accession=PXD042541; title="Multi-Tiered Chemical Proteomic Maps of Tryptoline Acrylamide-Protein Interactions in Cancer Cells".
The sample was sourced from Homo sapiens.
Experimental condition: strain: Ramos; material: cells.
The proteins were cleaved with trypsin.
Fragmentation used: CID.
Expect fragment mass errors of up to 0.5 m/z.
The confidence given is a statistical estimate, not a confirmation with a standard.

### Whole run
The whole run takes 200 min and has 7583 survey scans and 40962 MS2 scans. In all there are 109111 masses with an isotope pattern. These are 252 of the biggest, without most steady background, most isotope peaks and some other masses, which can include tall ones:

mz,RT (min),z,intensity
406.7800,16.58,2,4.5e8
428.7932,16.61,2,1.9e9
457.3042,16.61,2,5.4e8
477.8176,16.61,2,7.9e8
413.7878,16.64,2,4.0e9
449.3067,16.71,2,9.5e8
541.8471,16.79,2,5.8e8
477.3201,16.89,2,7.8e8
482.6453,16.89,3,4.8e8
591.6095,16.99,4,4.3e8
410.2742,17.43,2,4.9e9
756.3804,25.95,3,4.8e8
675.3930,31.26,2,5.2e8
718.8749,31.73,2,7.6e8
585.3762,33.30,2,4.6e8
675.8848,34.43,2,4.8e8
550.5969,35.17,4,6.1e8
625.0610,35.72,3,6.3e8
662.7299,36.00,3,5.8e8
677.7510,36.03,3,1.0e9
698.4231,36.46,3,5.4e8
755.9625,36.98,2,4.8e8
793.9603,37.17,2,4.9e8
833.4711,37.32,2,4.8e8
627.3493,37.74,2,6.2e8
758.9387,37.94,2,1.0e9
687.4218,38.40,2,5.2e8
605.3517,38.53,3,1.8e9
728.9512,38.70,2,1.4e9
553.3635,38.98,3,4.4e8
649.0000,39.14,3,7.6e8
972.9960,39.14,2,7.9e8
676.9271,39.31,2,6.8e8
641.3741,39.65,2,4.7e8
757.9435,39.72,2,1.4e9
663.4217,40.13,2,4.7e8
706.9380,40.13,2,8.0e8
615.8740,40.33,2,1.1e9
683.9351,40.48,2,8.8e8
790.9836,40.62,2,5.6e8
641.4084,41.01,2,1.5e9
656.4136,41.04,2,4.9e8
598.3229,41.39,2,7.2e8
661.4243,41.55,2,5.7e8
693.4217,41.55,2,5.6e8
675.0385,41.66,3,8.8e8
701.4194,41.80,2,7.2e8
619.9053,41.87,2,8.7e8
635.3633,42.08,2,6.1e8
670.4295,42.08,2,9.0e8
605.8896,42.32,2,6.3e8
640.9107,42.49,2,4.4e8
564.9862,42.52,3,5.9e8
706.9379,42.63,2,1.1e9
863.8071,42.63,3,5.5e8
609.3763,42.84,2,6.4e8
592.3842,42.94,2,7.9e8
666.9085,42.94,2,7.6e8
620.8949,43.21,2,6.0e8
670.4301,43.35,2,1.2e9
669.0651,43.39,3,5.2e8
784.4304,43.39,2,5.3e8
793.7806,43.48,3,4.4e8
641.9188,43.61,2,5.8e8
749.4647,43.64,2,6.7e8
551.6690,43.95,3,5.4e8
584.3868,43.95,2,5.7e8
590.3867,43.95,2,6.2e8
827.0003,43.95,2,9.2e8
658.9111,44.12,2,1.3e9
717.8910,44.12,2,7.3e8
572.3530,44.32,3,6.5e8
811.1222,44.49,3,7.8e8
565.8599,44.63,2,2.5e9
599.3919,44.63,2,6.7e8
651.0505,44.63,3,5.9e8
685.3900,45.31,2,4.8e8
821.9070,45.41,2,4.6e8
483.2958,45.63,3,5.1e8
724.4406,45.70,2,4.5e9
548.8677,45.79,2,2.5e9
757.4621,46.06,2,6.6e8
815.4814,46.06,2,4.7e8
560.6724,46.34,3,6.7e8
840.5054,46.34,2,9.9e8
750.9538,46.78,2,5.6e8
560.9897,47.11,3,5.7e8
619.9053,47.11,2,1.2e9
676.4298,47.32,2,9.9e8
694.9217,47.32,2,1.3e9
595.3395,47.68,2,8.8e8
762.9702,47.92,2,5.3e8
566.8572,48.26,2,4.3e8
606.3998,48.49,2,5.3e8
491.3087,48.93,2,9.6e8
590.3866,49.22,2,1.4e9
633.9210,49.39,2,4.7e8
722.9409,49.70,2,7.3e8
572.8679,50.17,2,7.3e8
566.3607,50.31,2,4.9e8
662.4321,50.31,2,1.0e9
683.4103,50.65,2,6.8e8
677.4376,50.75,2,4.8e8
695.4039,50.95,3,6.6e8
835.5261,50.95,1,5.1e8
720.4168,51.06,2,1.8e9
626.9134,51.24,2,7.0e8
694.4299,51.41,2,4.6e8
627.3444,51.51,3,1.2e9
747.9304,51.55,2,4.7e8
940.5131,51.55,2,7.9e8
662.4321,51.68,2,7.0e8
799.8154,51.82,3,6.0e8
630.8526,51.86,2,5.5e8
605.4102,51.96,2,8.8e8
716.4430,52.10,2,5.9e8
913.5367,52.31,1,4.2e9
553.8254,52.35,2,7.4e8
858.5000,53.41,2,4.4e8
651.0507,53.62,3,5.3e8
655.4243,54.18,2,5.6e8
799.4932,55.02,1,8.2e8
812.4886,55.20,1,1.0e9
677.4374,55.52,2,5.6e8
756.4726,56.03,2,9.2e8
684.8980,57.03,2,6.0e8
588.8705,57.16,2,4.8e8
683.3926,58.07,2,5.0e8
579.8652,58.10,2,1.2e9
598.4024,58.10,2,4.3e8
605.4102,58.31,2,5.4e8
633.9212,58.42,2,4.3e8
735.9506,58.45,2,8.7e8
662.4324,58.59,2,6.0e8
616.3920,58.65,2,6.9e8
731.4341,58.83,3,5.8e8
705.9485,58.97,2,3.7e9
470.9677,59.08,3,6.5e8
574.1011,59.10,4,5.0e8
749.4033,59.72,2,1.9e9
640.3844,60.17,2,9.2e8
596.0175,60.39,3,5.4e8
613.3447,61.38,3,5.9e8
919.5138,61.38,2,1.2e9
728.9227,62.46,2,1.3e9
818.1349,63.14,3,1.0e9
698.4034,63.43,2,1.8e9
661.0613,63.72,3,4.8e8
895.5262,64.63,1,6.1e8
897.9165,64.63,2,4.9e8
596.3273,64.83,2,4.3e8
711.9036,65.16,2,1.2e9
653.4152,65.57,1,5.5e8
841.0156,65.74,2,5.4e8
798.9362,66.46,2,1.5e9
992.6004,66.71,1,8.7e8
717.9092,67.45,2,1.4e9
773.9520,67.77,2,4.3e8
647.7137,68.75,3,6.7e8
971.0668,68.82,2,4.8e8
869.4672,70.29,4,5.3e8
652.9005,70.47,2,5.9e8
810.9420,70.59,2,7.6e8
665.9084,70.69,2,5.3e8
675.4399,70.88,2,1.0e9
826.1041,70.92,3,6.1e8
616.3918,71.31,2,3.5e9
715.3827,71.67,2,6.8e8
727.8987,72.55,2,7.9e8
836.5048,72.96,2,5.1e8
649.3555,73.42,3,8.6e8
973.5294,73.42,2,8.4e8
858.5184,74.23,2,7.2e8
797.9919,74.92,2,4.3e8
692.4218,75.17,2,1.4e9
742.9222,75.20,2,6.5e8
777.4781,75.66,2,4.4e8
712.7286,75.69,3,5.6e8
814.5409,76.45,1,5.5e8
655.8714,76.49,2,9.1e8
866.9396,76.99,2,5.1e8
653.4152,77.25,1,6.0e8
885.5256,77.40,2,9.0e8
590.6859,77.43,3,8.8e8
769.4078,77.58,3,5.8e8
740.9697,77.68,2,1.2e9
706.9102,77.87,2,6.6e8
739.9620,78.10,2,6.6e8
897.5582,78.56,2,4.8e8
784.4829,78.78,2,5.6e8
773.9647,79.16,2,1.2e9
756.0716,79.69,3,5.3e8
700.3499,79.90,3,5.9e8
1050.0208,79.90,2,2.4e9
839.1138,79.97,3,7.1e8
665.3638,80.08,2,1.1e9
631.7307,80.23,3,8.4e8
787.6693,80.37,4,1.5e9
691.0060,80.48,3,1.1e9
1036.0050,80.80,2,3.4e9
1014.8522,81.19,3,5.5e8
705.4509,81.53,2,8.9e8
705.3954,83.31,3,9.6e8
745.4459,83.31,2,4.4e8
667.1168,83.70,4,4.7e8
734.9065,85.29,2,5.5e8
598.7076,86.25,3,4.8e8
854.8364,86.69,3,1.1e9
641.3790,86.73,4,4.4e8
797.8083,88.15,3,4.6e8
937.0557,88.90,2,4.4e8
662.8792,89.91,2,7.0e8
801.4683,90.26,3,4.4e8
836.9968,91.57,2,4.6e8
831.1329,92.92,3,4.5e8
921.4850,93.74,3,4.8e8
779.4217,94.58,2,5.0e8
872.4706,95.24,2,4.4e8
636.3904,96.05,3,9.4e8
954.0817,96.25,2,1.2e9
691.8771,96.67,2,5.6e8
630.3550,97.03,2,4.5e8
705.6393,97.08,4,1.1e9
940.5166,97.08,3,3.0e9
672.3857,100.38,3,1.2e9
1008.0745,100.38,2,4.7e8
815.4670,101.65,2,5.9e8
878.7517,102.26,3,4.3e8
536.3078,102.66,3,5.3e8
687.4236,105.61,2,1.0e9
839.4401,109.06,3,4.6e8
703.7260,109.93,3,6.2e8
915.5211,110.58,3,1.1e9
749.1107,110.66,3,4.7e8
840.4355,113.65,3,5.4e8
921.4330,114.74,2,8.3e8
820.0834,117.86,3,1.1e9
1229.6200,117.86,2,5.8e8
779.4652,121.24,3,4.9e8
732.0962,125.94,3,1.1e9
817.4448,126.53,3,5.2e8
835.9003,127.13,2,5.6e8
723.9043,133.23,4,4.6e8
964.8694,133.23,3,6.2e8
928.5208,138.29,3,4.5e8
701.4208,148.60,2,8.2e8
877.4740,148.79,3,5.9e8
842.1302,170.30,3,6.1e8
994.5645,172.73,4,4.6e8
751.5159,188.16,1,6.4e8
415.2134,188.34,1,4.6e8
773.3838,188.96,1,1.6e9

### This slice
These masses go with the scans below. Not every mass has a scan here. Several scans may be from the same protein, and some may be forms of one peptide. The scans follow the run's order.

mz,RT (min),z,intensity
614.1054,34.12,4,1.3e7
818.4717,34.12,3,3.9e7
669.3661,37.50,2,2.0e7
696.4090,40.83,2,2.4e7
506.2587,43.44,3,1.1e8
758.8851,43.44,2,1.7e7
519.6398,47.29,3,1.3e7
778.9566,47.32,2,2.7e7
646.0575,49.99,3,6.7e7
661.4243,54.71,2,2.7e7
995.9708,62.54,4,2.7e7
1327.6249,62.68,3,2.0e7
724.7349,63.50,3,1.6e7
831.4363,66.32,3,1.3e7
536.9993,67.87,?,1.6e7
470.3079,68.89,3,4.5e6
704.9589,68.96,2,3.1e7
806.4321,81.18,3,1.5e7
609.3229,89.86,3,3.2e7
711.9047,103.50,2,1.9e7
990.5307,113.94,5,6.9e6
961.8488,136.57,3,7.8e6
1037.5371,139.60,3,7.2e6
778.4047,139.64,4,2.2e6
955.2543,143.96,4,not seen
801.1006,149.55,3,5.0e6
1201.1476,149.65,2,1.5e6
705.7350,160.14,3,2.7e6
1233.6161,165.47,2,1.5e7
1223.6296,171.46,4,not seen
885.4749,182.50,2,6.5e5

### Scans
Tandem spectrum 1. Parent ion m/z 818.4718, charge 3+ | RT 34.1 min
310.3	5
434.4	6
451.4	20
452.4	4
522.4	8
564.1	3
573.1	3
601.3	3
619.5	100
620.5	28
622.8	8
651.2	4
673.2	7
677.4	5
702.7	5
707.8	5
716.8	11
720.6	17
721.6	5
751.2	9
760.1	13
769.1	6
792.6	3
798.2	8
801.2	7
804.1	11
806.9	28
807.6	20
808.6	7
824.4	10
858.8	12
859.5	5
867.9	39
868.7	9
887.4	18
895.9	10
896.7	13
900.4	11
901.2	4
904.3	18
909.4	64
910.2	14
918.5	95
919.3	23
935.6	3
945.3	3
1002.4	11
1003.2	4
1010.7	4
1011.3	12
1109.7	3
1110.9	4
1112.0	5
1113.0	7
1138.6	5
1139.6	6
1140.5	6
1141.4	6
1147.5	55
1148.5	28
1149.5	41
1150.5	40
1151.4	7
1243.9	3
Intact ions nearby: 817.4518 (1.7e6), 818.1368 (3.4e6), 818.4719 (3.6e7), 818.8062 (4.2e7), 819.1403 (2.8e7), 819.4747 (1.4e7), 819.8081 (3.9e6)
Annotation:
310.3,y3++
451.4,y1+
452.4,y1+ 13C
522.4,y2+
573.1,b8++
619.5,y3+
620.5,y3+ 13C
622.8,b9++
673.2,b10++
677.4,b3+
716.8,b11++
720.6,y4+
721.6,y4+ 13C
751.2,b12-H2O++
760.1,b12++
807.6,y5+
808.6,y5+ 13C
824.4,b13++
858.8,b14-H2O++
867.9,b14++
909.4,b15-H2O++ or b15-NH3++
918.5,b15++
935.6,y6+
1002.4,b17++
1010.7,y17++
1109.7,y8+
1243.9,b9+
Best hit: (tmtpro)-ESRPGLVTVTSSQSTPAK(tmtpro), probability 99%
Protein: Denticleless protein homolog (DTL, Q9NZJ0)

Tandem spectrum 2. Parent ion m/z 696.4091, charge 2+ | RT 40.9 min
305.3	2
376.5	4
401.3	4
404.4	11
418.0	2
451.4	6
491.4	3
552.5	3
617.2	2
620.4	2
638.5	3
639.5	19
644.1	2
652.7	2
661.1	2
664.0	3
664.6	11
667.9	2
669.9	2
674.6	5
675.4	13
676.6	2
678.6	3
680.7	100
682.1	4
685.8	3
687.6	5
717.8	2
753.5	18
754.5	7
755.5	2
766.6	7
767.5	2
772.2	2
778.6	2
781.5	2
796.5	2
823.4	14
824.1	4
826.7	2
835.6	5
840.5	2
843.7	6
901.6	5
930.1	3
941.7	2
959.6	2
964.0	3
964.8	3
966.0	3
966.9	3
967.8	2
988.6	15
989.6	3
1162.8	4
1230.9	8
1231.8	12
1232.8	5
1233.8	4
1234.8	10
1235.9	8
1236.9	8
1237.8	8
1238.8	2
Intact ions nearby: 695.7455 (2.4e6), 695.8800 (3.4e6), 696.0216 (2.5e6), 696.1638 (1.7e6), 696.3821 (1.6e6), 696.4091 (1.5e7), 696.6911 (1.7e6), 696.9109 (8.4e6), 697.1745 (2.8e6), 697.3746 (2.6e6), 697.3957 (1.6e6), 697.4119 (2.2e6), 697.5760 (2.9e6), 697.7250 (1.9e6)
Annotation:
376.5,a1+
404.4,b1+
451.4,y1+
491.4,b2+
552.5,y2+
638.5,b3+
639.5,y3+
687.6,precursor-H2O++
753.5,b4+
840.5,b5+
901.6,y5+
941.7,b6+
988.6,y6+
989.6,y6+ 13C
Best hit: (tmtpro)-VSFDSTK(tmtpro), probability 99%
Protein: A-kinase anchor protein 17A (AKAP17A, Q02040)

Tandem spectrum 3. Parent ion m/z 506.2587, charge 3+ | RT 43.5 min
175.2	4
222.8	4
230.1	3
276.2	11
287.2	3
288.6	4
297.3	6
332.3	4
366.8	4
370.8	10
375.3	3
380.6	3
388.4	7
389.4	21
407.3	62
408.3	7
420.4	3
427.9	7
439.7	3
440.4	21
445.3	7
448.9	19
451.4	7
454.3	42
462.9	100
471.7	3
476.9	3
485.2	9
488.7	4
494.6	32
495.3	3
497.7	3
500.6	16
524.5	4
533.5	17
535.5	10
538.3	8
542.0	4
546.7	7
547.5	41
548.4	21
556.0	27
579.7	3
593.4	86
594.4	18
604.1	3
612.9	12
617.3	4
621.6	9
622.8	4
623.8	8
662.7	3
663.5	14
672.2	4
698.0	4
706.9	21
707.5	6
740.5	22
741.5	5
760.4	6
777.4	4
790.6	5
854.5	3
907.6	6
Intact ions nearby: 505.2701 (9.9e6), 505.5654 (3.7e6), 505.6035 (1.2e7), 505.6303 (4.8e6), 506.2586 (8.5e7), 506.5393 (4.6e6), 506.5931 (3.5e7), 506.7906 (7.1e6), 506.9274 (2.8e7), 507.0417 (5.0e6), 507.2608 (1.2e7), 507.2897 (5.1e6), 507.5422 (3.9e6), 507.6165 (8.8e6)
Annotation:
175.2,y1+
276.2,y2+
297.3,y4++
332.3,b3++
370.8,y5++
389.4,b4++ or y3-H2O+
407.3,y3+
408.3,y3+ 13C
427.9,y6++
462.9,b5++
485.2,y7++
500.6,precursor-H2O+++
556.0,b6++
593.4,y4+
594.4,y4+ 13C
621.6,b7++
740.5,y5+
741.5,y5+ 13C
777.4,b4+
854.5,y6+
Best hit: DK(tmtpro)DNFWMTR, probability 99%
Protein: Actin-related protein 2 (ACTR2, P61160)

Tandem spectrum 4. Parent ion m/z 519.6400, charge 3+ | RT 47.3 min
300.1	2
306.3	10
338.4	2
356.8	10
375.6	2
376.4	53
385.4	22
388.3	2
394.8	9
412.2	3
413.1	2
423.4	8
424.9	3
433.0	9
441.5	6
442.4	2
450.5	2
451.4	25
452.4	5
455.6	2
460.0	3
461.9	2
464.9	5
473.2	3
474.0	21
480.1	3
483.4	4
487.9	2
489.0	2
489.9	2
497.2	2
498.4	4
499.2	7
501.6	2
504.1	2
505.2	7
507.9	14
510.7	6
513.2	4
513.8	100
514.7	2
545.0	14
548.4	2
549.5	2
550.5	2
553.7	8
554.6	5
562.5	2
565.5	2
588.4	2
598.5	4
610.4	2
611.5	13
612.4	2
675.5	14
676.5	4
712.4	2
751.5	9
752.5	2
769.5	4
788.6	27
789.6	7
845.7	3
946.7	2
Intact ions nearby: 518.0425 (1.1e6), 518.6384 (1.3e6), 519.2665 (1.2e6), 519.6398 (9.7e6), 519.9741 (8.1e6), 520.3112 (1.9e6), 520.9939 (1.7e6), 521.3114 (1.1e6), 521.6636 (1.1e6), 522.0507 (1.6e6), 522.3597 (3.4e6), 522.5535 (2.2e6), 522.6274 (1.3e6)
Annotation:
306.3,y2++
338.4,b4++
356.8,y3++
376.4,b1+
385.4,y4++
394.8,b5++
423.4,b6++
433.0,y5-H2O++
451.4,y1+
452.4,y1+ 13C
474.0,b7++
498.4,y6++
513.8,precursor-H2O+++
545.0,b8-H2O++
562.5,b3+
611.5,y2+
612.4,y2+ 13C
675.5,b4+
676.5,b4+ 13C
751.5,y4-H2O+
769.5,y4+
788.6,b5+
789.6,b5+ 13C
845.7,b6+
946.7,b7+
Best hit: (tmtpro)-AGELIGTC(cam)K(tmtpro), probability 99%
Protein: Denticleless protein homolog (DTL, Q9NZJ0)

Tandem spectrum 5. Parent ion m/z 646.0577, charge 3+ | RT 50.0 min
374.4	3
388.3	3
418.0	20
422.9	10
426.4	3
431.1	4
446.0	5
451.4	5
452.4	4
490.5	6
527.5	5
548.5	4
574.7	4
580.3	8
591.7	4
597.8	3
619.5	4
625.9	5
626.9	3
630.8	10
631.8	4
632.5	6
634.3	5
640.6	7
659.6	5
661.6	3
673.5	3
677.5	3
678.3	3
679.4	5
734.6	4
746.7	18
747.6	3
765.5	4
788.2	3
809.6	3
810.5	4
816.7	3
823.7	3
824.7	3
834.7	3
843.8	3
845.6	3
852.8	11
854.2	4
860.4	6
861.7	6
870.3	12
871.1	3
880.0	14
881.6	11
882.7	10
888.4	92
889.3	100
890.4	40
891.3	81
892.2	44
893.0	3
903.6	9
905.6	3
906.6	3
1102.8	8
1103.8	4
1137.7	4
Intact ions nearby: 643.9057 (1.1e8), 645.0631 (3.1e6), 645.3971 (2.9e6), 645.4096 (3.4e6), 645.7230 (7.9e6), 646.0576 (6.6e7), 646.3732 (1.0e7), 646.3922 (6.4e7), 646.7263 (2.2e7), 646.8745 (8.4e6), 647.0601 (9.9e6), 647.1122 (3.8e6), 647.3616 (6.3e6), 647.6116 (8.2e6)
Annotation:
418.0,y4++
490.5,b2+
619.5,b3+
659.6,y8++
788.2,y10++
834.7,y4+
881.6,b10++
1102.8,b7+
1103.8,b7+ 13C
Best hit: (tmtpro)-GQEQLLENIK(tmtpro)R, probability 90%
Protein: Heat shock factor protein 1 (HSF1, Q00613)

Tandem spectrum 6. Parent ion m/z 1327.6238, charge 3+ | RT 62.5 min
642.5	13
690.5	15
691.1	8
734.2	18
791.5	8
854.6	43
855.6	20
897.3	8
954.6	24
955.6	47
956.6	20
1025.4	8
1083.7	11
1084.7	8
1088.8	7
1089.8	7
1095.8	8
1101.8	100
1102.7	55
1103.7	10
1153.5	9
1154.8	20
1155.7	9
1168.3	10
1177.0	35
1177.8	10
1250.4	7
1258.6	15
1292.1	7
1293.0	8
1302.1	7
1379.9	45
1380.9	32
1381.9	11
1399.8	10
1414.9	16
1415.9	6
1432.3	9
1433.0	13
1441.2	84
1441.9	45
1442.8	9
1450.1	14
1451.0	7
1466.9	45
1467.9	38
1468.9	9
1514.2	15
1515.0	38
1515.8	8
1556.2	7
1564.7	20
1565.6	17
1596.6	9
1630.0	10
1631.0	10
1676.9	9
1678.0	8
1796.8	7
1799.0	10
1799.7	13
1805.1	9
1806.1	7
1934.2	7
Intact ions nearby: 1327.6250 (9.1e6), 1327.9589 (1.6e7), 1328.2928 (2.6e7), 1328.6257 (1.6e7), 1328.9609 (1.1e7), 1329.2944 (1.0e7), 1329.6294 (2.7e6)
Annotation:
642.5,y5+
690.5,y12++
734.2,y13++
791.5,b5+
854.6,y7+
855.6,y7+ 13C
897.3,y15++
954.6,b6+
955.6,y8+
956.6,y8+ 13C
1025.4,y17++
1083.7,y9+
1101.8,b7+
1102.7,b7+ 13C
1153.5,y19++
1154.8,y10+
1155.7,y10+ 13C
1177.0,b17++
1293.0,b19-H2O++
1302.1,b19++
1379.9,y12+
1380.9,y12+ 13C
1399.8,b10+
1450.1,b22++
1466.9,y13+
1467.9,y13+ 13C
1514.2,b23++ or y25++
1630.0,y14+
1631.0,y14+ 13C
1676.9,b12+
1678.0,b12+ 13C
1805.1,b13+
1806.1,b13+ 13C
Best hit: (tmtpro)-SPSSQYFPSNNYQQQQYYSPQAQTPDQQPNR, probability 99%
Protein: SLAIN motif-containing protein 1 (SLAIN1, Q8ND83)

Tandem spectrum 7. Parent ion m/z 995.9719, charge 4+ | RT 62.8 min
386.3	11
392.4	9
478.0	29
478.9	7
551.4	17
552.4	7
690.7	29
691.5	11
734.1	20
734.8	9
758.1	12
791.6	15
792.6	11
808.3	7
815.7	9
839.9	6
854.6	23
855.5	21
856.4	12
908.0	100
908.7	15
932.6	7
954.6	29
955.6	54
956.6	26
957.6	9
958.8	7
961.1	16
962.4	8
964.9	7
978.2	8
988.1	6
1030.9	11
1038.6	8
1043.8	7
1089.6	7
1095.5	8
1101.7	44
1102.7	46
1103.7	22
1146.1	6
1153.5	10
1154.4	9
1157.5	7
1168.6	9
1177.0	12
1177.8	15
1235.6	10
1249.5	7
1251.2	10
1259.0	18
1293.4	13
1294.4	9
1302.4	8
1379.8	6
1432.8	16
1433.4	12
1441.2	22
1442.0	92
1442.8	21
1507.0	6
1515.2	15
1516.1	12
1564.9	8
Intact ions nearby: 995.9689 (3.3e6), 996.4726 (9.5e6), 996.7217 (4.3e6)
The same neutral mass as scan 6, at another charge and at about the same time. Shared peaks include scan 6's b7+, b17++, y7+, y8+, y12+, y12++, y13++ and y19++.
Annotation:
386.3,y3+
392.4,b1+
551.4,b7++
690.7,y12++
734.1,y13++
791.6,b5+
815.7,y14++
854.6,y7+
954.6,b6+
955.6,y8+
956.6,y8+ 13C
961.1,y16++
1095.5,b16++
1101.7,b7+
1153.5,y19++
1177.0,b17++
1379.8,y12+
Best hit: (tmtpro)-SPSSQYFPSNNYQQQQYYSPQAQTPDQQPNR, probability 90%
Protein: SLAIN motif-containing protein 1 (SLAIN1, Q8ND83)

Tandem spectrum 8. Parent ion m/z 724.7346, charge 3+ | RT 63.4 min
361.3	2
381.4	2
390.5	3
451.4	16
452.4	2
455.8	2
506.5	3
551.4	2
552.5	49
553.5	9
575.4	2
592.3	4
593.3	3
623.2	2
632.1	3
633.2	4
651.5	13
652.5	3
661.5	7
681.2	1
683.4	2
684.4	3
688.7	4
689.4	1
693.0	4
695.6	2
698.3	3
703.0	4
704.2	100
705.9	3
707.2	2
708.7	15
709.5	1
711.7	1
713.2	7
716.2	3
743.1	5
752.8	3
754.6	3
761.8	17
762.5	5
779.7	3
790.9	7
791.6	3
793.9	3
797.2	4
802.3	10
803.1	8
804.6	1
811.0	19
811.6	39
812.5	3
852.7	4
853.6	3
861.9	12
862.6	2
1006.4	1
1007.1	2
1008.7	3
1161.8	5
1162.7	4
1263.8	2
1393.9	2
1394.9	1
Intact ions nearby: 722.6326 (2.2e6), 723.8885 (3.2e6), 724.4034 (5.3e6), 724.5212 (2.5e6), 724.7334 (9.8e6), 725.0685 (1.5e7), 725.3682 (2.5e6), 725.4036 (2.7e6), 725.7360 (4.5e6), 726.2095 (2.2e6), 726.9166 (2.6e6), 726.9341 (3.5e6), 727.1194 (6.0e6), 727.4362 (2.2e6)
Annotation:
390.5,y4++
451.4,y1+
452.4,y1+ 13C
651.5,y3+
652.5,y3+ 13C
684.4,y9++
761.8,b10++
762.5,y4-NH3+
779.7,y4+
861.9,b12++
Best hit: (tmtpro)-C(cam)PENGFWVVQLSK(tmtpro), probability 40%
Protein: E3 ubiquitin-protein ligase TRIM17 (TRIM17, Q9Y577), if the peptide is right

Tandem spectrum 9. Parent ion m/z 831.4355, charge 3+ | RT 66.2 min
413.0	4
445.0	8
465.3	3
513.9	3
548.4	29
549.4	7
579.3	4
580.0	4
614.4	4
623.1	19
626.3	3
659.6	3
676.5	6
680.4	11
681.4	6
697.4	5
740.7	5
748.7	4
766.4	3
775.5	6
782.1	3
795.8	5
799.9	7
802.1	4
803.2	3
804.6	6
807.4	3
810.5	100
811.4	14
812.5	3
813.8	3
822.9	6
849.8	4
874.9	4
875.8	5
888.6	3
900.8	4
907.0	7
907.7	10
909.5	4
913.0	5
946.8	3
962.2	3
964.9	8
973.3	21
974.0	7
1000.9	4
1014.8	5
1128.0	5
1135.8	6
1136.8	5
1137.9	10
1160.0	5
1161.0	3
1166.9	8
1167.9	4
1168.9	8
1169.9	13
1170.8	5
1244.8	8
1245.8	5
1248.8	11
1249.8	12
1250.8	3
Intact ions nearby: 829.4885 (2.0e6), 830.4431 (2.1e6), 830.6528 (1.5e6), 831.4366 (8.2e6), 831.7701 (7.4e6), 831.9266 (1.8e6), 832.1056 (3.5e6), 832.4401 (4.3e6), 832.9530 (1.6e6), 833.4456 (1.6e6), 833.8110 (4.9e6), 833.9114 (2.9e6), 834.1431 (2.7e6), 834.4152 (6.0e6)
Annotation:
465.3,b1+
548.4,y2+
549.4,y2+ 13C
623.1,y8++
659.6,y3-NH3+
775.5,b5+
804.6,y4+
888.6,b6+
973.3,b15++
1135.8,b8+
1136.8,b8+ 13C
1244.8,y8+
1245.8,y8+ 13C
1248.8,b9+
Best hit: (tmtpro)-C(cam)PGGVLSC(cam)IPDNNQQPK(tmtpro), probability 95%
Protein: A-kinase anchor protein 17A (AKAP17A, Q02040)

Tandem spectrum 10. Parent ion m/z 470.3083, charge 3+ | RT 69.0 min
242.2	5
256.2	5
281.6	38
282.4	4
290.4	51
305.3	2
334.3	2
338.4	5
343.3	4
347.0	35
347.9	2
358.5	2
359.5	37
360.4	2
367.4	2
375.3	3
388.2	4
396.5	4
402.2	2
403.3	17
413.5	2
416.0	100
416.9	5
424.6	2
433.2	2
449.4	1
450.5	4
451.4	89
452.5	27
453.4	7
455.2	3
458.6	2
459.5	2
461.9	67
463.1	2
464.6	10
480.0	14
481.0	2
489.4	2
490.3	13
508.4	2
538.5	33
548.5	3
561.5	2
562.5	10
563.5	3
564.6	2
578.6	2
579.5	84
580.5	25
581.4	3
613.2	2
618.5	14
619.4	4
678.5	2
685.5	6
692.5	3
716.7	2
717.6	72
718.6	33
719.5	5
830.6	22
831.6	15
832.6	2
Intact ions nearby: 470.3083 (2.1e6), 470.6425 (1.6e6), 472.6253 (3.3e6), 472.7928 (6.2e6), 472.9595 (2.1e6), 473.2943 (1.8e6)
Annotation:
290.4,y2++
347.0,y3++
359.5,b4++
396.5,y4++
416.0,b5++
451.4,y1+
452.5,y1+ 13C
464.6,precursor-H2O+++
480.0,b6++
489.4,b2+
561.5,y2-H2O+
562.5,y2-NH3+
563.5,y2-NH3+ 13C
579.5,y2+
580.5,y2+ 13C
618.5,b3+
619.4,b3+ 13C
692.5,y3+
717.6,b4+
718.6,b4+ 13C
830.6,b5+
831.6,b5+ 13C
Best hit: (tmtpro)-LAEVIQK(tmtpro), probability 90%
Protein: Aldehyde dehydrogenase family 16 member A1 (ALDH16A1, Q8IZ83)

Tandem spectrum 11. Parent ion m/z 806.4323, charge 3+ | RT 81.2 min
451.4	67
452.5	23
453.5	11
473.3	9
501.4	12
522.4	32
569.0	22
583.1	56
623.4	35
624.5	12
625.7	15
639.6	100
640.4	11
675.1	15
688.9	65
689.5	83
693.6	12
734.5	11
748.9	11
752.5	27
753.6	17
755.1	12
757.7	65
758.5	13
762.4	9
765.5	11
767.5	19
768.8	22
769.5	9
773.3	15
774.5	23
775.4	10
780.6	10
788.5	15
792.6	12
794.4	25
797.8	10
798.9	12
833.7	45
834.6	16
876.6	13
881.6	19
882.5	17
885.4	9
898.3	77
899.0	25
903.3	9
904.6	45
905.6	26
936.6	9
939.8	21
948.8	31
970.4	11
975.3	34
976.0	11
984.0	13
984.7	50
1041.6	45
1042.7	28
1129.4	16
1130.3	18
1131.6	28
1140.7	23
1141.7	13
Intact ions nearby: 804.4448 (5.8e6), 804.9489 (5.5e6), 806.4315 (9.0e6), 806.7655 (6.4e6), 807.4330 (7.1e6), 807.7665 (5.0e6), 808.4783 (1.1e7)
Annotation:
451.4,y1+
452.5,y1+ 13C
501.4,b6++
522.4,y2+
583.1,b7++
623.4,y3+
639.6,b8++
688.9,b9++
752.5,y4+
753.6,y4+ 13C
757.7,y10++
767.5,b4+
833.7,b11++
876.6,a5+
881.6,y5+
898.3,b12++
904.6,b5+
905.6,b5+ 13C
948.8,b13++
984.0,b14++ or y14++
1041.6,y6+
1042.7,y6+ 13C
1140.7,y7+
1141.7,y7+ 13C
Best hit: (tmtpro)-FLSDHPYLVC(cam)EETAK(tmtpro), probability 99%
Protein: Hsp90 co-chaperone Cdc37-like 1 (CDC37L1, Q7L3B6)

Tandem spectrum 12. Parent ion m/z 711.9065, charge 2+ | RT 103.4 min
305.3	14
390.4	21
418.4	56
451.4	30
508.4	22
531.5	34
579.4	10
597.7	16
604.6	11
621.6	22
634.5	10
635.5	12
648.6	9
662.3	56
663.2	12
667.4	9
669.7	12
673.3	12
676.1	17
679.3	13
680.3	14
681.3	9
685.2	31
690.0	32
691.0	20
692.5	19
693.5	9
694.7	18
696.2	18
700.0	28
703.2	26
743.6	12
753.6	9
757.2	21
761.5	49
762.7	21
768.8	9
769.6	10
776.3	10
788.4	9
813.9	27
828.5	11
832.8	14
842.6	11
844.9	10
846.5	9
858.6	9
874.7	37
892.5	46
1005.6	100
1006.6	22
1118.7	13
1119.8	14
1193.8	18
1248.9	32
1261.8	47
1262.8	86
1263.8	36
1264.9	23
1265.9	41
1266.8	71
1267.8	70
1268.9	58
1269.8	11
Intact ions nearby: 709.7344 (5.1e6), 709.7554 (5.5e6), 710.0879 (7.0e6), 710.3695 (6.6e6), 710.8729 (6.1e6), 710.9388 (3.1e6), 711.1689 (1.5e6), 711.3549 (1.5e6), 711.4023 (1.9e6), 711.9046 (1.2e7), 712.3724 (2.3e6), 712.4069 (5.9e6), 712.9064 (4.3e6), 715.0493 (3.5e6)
Annotation:
390.4,a1+
418.4,b1+
531.5,b2+
604.6,a3+
662.3,y5+
663.2,y5+ 13C
703.2,precursor-H2O++
743.6,b4-H2O+
761.5,b4+
762.7,b4+ 13C
874.7,b5+
892.5,y7+
1005.6,y8+
1006.6,y8+ 13C
1248.9,b8+
Best hit: (tmtpro)-LITEIENMR, probability 40% or (tmtpro)-LITELMNER, probability 20%
More than one sequence is compatible with the scan.

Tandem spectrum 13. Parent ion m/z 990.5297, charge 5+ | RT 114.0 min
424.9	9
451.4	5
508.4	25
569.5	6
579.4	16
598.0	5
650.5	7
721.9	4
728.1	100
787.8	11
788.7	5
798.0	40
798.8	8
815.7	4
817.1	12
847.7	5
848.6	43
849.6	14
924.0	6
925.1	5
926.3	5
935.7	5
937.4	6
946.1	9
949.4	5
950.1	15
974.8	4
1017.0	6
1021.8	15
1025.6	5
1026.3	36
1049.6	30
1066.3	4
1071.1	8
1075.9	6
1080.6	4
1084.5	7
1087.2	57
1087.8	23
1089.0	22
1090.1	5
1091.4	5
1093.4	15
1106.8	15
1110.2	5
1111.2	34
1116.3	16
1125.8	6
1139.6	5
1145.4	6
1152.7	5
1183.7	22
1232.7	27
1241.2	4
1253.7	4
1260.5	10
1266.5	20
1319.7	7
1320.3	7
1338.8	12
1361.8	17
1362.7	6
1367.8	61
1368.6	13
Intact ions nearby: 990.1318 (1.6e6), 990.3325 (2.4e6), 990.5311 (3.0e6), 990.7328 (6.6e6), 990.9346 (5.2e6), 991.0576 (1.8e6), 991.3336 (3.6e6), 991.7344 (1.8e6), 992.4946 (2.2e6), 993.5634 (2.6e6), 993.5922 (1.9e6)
Annotation: nothing assigned
Best hit: no confident match

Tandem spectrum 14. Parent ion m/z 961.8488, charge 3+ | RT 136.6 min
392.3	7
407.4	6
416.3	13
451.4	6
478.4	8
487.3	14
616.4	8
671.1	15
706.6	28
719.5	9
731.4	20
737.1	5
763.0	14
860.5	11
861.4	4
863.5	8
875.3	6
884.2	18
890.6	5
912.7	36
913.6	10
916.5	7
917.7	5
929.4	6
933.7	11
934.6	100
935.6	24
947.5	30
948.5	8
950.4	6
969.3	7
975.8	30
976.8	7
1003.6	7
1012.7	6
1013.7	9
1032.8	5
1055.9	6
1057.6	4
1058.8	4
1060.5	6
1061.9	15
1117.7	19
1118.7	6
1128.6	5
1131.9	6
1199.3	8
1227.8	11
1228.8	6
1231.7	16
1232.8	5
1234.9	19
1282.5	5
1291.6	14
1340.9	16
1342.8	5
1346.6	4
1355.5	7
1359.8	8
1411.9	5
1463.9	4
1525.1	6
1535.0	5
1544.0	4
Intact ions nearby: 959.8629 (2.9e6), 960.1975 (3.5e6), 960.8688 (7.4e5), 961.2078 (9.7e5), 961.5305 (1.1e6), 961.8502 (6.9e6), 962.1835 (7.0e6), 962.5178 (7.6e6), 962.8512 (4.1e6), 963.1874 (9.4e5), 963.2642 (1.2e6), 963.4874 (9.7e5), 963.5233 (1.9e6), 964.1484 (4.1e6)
Annotation:
392.3,b1+
416.3,y3+
487.3,y4+
616.4,y5+
671.1,b10++
706.6,b11++
731.4,y6+
737.1,y13++
763.0,b12++
860.5,y7+
861.4,y7+ 13C
863.5,b5+
884.2,b14++
912.7,b15++
929.4,y8-H2O+
934.6,b6+
935.6,b6+ 13C
947.5,y8+
948.5,y8+ 13C
969.3,b16++
975.8,y18++
1012.7,b17++
1013.7,b7-H2O+
1060.5,y9+
1061.9,y20++
1117.7,y10+
1118.7,y10+ 13C
1128.6,b8+
1199.3,b20++
1227.8,b9+
1228.8,b9+ 13C
1231.7,y11+
1232.8,y11+ 13C
1234.9,b21++
1291.6,b22++
1340.9,b10+
1359.8,y12+
1411.9,b11+
1525.1,b12+
1544.0,y14+
Best hit: (tmtpro)-SPSWTAPPVIALQNGLSEDEALQR, probability 99%
Protein: AN1-type zinc finger protein 2B (ZFAND2B, Q8WV99)

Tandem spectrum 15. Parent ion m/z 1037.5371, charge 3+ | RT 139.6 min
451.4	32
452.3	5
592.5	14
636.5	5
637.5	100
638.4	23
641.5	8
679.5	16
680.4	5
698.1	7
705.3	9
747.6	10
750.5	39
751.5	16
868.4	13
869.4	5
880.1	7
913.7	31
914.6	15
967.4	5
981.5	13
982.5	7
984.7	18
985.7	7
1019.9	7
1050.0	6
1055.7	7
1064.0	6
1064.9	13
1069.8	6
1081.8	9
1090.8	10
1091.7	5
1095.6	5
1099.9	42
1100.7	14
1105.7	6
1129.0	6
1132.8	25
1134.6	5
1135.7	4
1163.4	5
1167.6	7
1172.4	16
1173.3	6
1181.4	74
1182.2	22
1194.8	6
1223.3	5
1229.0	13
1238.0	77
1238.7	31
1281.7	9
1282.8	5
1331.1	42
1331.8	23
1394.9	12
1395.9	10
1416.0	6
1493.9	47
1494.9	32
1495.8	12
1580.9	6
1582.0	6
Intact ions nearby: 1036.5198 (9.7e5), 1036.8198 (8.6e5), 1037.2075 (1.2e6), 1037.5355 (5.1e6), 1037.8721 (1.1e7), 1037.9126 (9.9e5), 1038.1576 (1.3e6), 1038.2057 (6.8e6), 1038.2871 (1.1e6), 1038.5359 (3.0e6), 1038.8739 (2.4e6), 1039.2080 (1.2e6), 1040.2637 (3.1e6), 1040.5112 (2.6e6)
Annotation:
451.4,y1+ or a2+
592.5,b3+
637.5,y2+
638.4,y2+ 13C
679.5,b4+
680.4,b4+ 13C
747.6,b11++
750.5,y3+
751.5,y3+ 13C
913.7,y4+
914.6,y4+ 13C
984.7,y5+
985.7,y5+ 13C
1055.7,y6+
1064.0,b18++
1090.8,b19-H2O++
1099.9,b19++
1134.6,b8+
1172.4,b20-H2O++
1181.4,b20++
1229.0,b21-H2O++
1238.0,b21++
1281.7,b9+
1331.1,b22++
1394.9,b10+
1395.9,b10+ 13C
1493.9,b11+
1494.9,b11+ 13C
1580.9,b12+
1582.0,b12+ 13C
Best hit: (tmtpro)-SSLSPDDQFLVSGSSDEAAYIWK(tmtpro), probability 99%
Protein: Denticleless protein homolog (DTL, Q9NZJ0)

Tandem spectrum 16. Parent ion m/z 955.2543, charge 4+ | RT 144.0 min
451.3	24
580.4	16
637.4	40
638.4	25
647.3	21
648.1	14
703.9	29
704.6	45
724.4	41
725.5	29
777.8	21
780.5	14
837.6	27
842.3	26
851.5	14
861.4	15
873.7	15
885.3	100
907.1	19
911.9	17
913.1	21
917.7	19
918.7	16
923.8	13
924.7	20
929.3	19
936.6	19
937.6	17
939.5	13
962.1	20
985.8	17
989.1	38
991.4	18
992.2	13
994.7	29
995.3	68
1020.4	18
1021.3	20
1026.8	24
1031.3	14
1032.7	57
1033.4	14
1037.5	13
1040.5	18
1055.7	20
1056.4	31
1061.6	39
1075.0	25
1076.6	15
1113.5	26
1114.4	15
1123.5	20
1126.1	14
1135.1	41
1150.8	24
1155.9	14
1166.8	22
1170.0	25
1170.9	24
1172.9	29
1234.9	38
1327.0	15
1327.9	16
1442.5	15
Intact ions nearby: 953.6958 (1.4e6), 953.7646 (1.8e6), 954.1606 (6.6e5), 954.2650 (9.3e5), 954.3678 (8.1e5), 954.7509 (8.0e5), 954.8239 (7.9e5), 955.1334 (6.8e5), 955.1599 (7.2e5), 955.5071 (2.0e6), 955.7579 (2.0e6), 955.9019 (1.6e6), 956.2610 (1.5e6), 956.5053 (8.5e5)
Annotation:
580.4,y4+
637.4,y5+
724.4,y6+
777.8,b8++
837.6,y7+
842.3,b9++
851.5,b2+
936.6,y8+
1020.4,b12++
1055.7,b13++
1113.5,b14++
1166.8,y10+
1170.0,b15++
1327.0,b18++
Best hit: (tmtpro)-K(tmtpro)NNQSIIFENNQADLENATEVLSGYLER, probability 99%
Protein: E3 ubiquitin-protein ligase ARIH1 (ARIH1, Q9Y4X5)

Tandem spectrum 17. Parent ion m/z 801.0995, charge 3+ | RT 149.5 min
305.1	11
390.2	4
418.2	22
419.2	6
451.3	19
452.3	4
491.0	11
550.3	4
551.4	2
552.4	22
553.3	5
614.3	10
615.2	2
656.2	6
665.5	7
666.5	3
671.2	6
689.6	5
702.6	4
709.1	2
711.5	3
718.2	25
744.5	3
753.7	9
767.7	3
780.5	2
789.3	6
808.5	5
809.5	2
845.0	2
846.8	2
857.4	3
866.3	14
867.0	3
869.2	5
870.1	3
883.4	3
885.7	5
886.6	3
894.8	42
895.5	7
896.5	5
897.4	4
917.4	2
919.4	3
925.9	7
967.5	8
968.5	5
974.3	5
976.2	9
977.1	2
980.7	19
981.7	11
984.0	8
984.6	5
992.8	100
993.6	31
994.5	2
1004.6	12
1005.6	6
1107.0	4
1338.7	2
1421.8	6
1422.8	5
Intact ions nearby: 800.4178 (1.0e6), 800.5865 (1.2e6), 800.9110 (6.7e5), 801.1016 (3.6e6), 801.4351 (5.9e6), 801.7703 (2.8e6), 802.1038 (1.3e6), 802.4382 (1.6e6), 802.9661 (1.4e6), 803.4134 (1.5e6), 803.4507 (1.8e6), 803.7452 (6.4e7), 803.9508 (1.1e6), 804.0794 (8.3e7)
Annotation:
305.1,b2+
390.2,a3+
418.2,b3+
419.2,b3+ 13C
451.3,y1+
452.3,y1+ 13C
491.0,y6++
552.4,y2+
553.3,y2+ 13C
614.3,b5+
615.2,b5+ 13C
665.5,y3+
666.5,y3+ 13C
671.2,b6+
689.6,y10++
711.5,b15++
718.2,y11++
744.5,y12-H2O++
753.7,y12++
866.3,y15++
894.8,y16++
967.5,b10+
968.5,b10+ 13C
976.2,b20++
980.7,y6+
981.7,y6+ 13C
992.8,y18++
1421.8,b15+
1422.8,b15+ 13C
Best hit: (ac)-M(ox)DLPVGPGAAGPSNVPAFLTK(tmtpro), probability 99%
Protein: Heat shock factor protein 1 (HSF1, Q00613)

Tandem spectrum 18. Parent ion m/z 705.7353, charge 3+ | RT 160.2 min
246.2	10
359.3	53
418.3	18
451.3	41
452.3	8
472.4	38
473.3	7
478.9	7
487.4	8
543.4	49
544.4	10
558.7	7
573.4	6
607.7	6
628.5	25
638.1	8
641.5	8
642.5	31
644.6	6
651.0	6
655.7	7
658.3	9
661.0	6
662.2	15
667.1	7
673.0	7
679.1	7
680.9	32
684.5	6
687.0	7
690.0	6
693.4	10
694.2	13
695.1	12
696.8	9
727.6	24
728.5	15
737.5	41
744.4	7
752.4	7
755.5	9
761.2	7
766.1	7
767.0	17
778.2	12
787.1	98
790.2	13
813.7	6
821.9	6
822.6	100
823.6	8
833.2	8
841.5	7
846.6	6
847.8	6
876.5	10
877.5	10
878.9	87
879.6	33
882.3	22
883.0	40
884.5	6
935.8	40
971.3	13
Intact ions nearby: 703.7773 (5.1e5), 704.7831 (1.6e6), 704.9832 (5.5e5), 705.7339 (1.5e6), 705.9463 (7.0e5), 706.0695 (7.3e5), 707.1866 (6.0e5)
Annotation:
246.2,y2+
359.3,y3+
418.3,b1+
472.4,y4+
473.3,y4+ 13C
487.4,a2+
543.4,y5+
544.4,y5+ 13C
628.5,b3+
638.1,y11++
642.5,y6+
680.9,b9++
727.6,b4+
728.5,b4+ 13C
737.5,b10++ or y7-H2O+
744.4,y13++
755.5,y7+
778.2,b11-H2O++
787.1,b11++
822.6,b12++
841.5,b5+
878.9,b13++
884.5,y8+
935.8,b14++
971.3,b15++
Best hit: (tmtpro)-LPIVNDC(cam)DELVAIIAR, probability 99%
Protein: Inosine-5'-monophosphate dehydrogenase 1 (IMPDH1, P20839)

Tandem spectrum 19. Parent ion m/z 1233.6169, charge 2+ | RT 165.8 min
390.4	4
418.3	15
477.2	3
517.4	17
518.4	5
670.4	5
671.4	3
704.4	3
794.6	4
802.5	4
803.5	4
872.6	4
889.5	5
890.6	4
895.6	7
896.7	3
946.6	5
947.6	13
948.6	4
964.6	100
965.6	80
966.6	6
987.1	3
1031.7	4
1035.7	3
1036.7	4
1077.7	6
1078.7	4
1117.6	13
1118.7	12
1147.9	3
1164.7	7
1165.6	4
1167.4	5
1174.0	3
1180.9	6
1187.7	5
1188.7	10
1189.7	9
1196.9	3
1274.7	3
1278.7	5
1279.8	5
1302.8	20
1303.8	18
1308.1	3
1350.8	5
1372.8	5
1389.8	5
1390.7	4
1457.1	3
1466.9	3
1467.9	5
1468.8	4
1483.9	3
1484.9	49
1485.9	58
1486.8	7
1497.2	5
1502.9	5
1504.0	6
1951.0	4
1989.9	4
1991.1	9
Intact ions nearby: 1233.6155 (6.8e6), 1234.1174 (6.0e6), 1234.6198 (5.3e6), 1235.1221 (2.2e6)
Annotation: nothing assigned
Best hit: unidentified

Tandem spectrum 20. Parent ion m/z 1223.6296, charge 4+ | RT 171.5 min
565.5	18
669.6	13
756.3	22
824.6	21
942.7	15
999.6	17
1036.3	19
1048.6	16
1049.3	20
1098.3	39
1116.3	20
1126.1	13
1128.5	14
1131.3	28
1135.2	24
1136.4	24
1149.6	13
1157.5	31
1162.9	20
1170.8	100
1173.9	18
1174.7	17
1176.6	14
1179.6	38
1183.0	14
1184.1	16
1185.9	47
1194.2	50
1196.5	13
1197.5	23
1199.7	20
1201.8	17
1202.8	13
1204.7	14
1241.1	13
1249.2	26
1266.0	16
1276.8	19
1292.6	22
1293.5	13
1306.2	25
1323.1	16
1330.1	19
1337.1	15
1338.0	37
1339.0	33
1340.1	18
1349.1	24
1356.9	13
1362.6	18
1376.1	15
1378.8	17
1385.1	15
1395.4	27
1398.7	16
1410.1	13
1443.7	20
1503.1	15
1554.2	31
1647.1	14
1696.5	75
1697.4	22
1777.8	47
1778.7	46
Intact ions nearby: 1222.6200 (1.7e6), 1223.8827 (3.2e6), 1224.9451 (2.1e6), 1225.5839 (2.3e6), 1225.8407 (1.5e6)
Annotation:
565.5,y2+
669.6,y10++
824.6,y5+
1337.1,b21++
1338.0,y10+
1339.0,y10+ 13C
1398.7,y20++
1777.8,b26++
Best hit: (tmtpro)-SVDPTQTEYQGMIEIVEEGDM(ox)K(tmtpro)GEVYPFGIVGMANK(tmtpro) isolated at M+1, probability 50% or (tmtpro)-SVDPTQTEYQ(deam)GMIEIVEEGDM(ox)K(tmtpro)GEVYPFGIVGMANK(tmtpro), probability 10% or (tmtpro)-SVDPTQ(deam)TEYQGMIEIVEEGDM(ox)K(tmtpro)GEVYPFGIVGMANK(tmtpro), probability 10%
Protein: Cold shock domain-containing protein E1 (CSDE1, O75534), if the peptide is right

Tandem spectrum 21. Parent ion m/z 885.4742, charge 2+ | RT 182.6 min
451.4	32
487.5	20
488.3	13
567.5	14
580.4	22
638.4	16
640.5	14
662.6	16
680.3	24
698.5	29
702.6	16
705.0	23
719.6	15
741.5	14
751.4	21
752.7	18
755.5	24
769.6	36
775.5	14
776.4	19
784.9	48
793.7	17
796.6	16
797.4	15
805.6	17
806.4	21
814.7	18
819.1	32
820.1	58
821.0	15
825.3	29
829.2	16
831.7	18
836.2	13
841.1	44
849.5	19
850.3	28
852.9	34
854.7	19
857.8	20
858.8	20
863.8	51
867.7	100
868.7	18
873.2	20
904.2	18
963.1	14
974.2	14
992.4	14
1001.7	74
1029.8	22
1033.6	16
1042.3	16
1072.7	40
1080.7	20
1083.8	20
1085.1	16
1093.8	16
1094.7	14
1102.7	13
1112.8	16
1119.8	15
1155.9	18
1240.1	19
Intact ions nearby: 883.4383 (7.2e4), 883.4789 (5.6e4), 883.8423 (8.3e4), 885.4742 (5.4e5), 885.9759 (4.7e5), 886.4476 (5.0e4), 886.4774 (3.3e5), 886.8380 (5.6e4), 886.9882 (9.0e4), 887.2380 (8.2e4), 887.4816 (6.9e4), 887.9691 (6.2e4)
Annotation:
819.1,y7+
1080.7,b6+
Best hit: (tmtpro)-FVTWIEGVMRNN, probability 25% or (tmtpro)-SFTSSSALRSHER isolated at M+1, probability 15%
More than one sequence is compatible with the scan.
Protein: Plasminogen (PLG, P00747), if the peptide is right

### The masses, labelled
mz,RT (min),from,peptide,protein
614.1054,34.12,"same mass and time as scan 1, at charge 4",(tmtpro)-ESRPGLVTVTSSQSTPAK(tmtpro),DTL
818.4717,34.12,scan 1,(tmtpro)-ESRPGLVTVTSSQSTPAK(tmtpro),DTL
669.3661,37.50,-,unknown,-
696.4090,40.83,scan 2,(tmtpro)-VSFDSTK(tmtpro),AKAP17A
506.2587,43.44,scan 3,DK(tmtpro)DNFWMTR,ACTR2
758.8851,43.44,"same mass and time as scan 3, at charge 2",DK(tmtpro)DNFWMTR,ACTR2
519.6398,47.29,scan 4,(tmtpro)-AGELIGTC(cam)K(tmtpro),DTL
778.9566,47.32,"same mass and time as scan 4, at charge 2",(tmtpro)-AGELIGTC(cam)K(tmtpro),DTL
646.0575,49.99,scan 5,(tmtpro)-GQEQLLENIK(tmtpro)R,HSF1
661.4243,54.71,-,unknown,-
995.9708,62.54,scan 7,(tmtpro)-SPSSQYFPSNNYQQQQYYSPQAQTPDQQPNR,SLAIN1
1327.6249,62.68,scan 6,(tmtpro)-SPSSQYFPSNNYQQQQYYSPQAQTPDQQPNR,SLAIN1
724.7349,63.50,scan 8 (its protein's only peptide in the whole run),(tmtpro)-C(cam)PENGFWVVQLSK(tmtpro) (only a guess),"TRIM17, if the peptide is right (rests on one peptide)"
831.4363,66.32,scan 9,(tmtpro)-C(cam)PGGVLSC(cam)IPDNNQQPK(tmtpro),AKAP17A
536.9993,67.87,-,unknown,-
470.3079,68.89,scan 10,(tmtpro)-LAEVIQK(tmtpro),ALDH16A1
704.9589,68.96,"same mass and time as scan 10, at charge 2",(tmtpro)-LAEVIQK(tmtpro),ALDH16A1
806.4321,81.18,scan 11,(tmtpro)-FLSDHPYLVC(cam)EETAK(tmtpro),CDC37L1
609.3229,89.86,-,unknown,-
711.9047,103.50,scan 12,(tmtpro)-LITEIENMR (only a guess),-
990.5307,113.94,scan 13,unknown,-
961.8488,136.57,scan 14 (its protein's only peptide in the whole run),(tmtpro)-SPSWTAPPVIALQNGLSEDEALQR,ZFAND2B (rests on one peptide)
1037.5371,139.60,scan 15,(tmtpro)-SSLSPDDQFLVSGSSDEAAYIWK(tmtpro),DTL
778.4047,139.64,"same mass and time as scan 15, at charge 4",(tmtpro)-SSLSPDDQFLVSGSSDEAAYIWK(tmtpro),DTL
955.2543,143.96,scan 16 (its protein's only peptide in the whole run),(tmtpro)-K(tmtpro)NNQSIIFENNQADLENATEVLSGYLER,ARIH1 (rests on one peptide)
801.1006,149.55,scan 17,(ac)-M(ox)DLPVGPGAAGPSNVPAFLTK(tmtpro),HSF1
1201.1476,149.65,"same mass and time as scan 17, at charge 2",(ac)-M(ox)DLPVGPGAAGPSNVPAFLTK(tmtpro),HSF1
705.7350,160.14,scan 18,(tmtpro)-LPIVNDC(cam)DELVAIIAR,IMPDH1
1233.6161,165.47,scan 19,unknown,-
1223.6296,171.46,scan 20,(tmtpro)-SVDPTQTEYQGMIEIVEEGDM(ox)K(tmtpro)GEVYPFGIVGMANK(tmtpro) isolated at M+1 (uncertain),"CSDE1, if the peptide is right"
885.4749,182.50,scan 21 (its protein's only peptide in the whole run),(tmtpro)-FVTWIEGVMRNN (only a guess),"PLG, if the peptide is right (rests on one peptide)"

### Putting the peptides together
- Scans 1, 4 and 15: 3 peptides of Denticleless protein homolog (DTL, Q9NZJ0). These scans cover residues 129-137, 323-345 and 415-432 of its 730 residues.
- Scans 2 and 9: 2 peptides of A-kinase anchor protein 17A (AKAP17A, Q02040). These scans cover residues 255-261 and 542-558 of its 695 residues.
- Scans 5 and 17: 2 peptides of Heat shock factor protein 1 (HSF1, Q00613). These scans cover residues 1-21 and 107-117 of its 529 residues.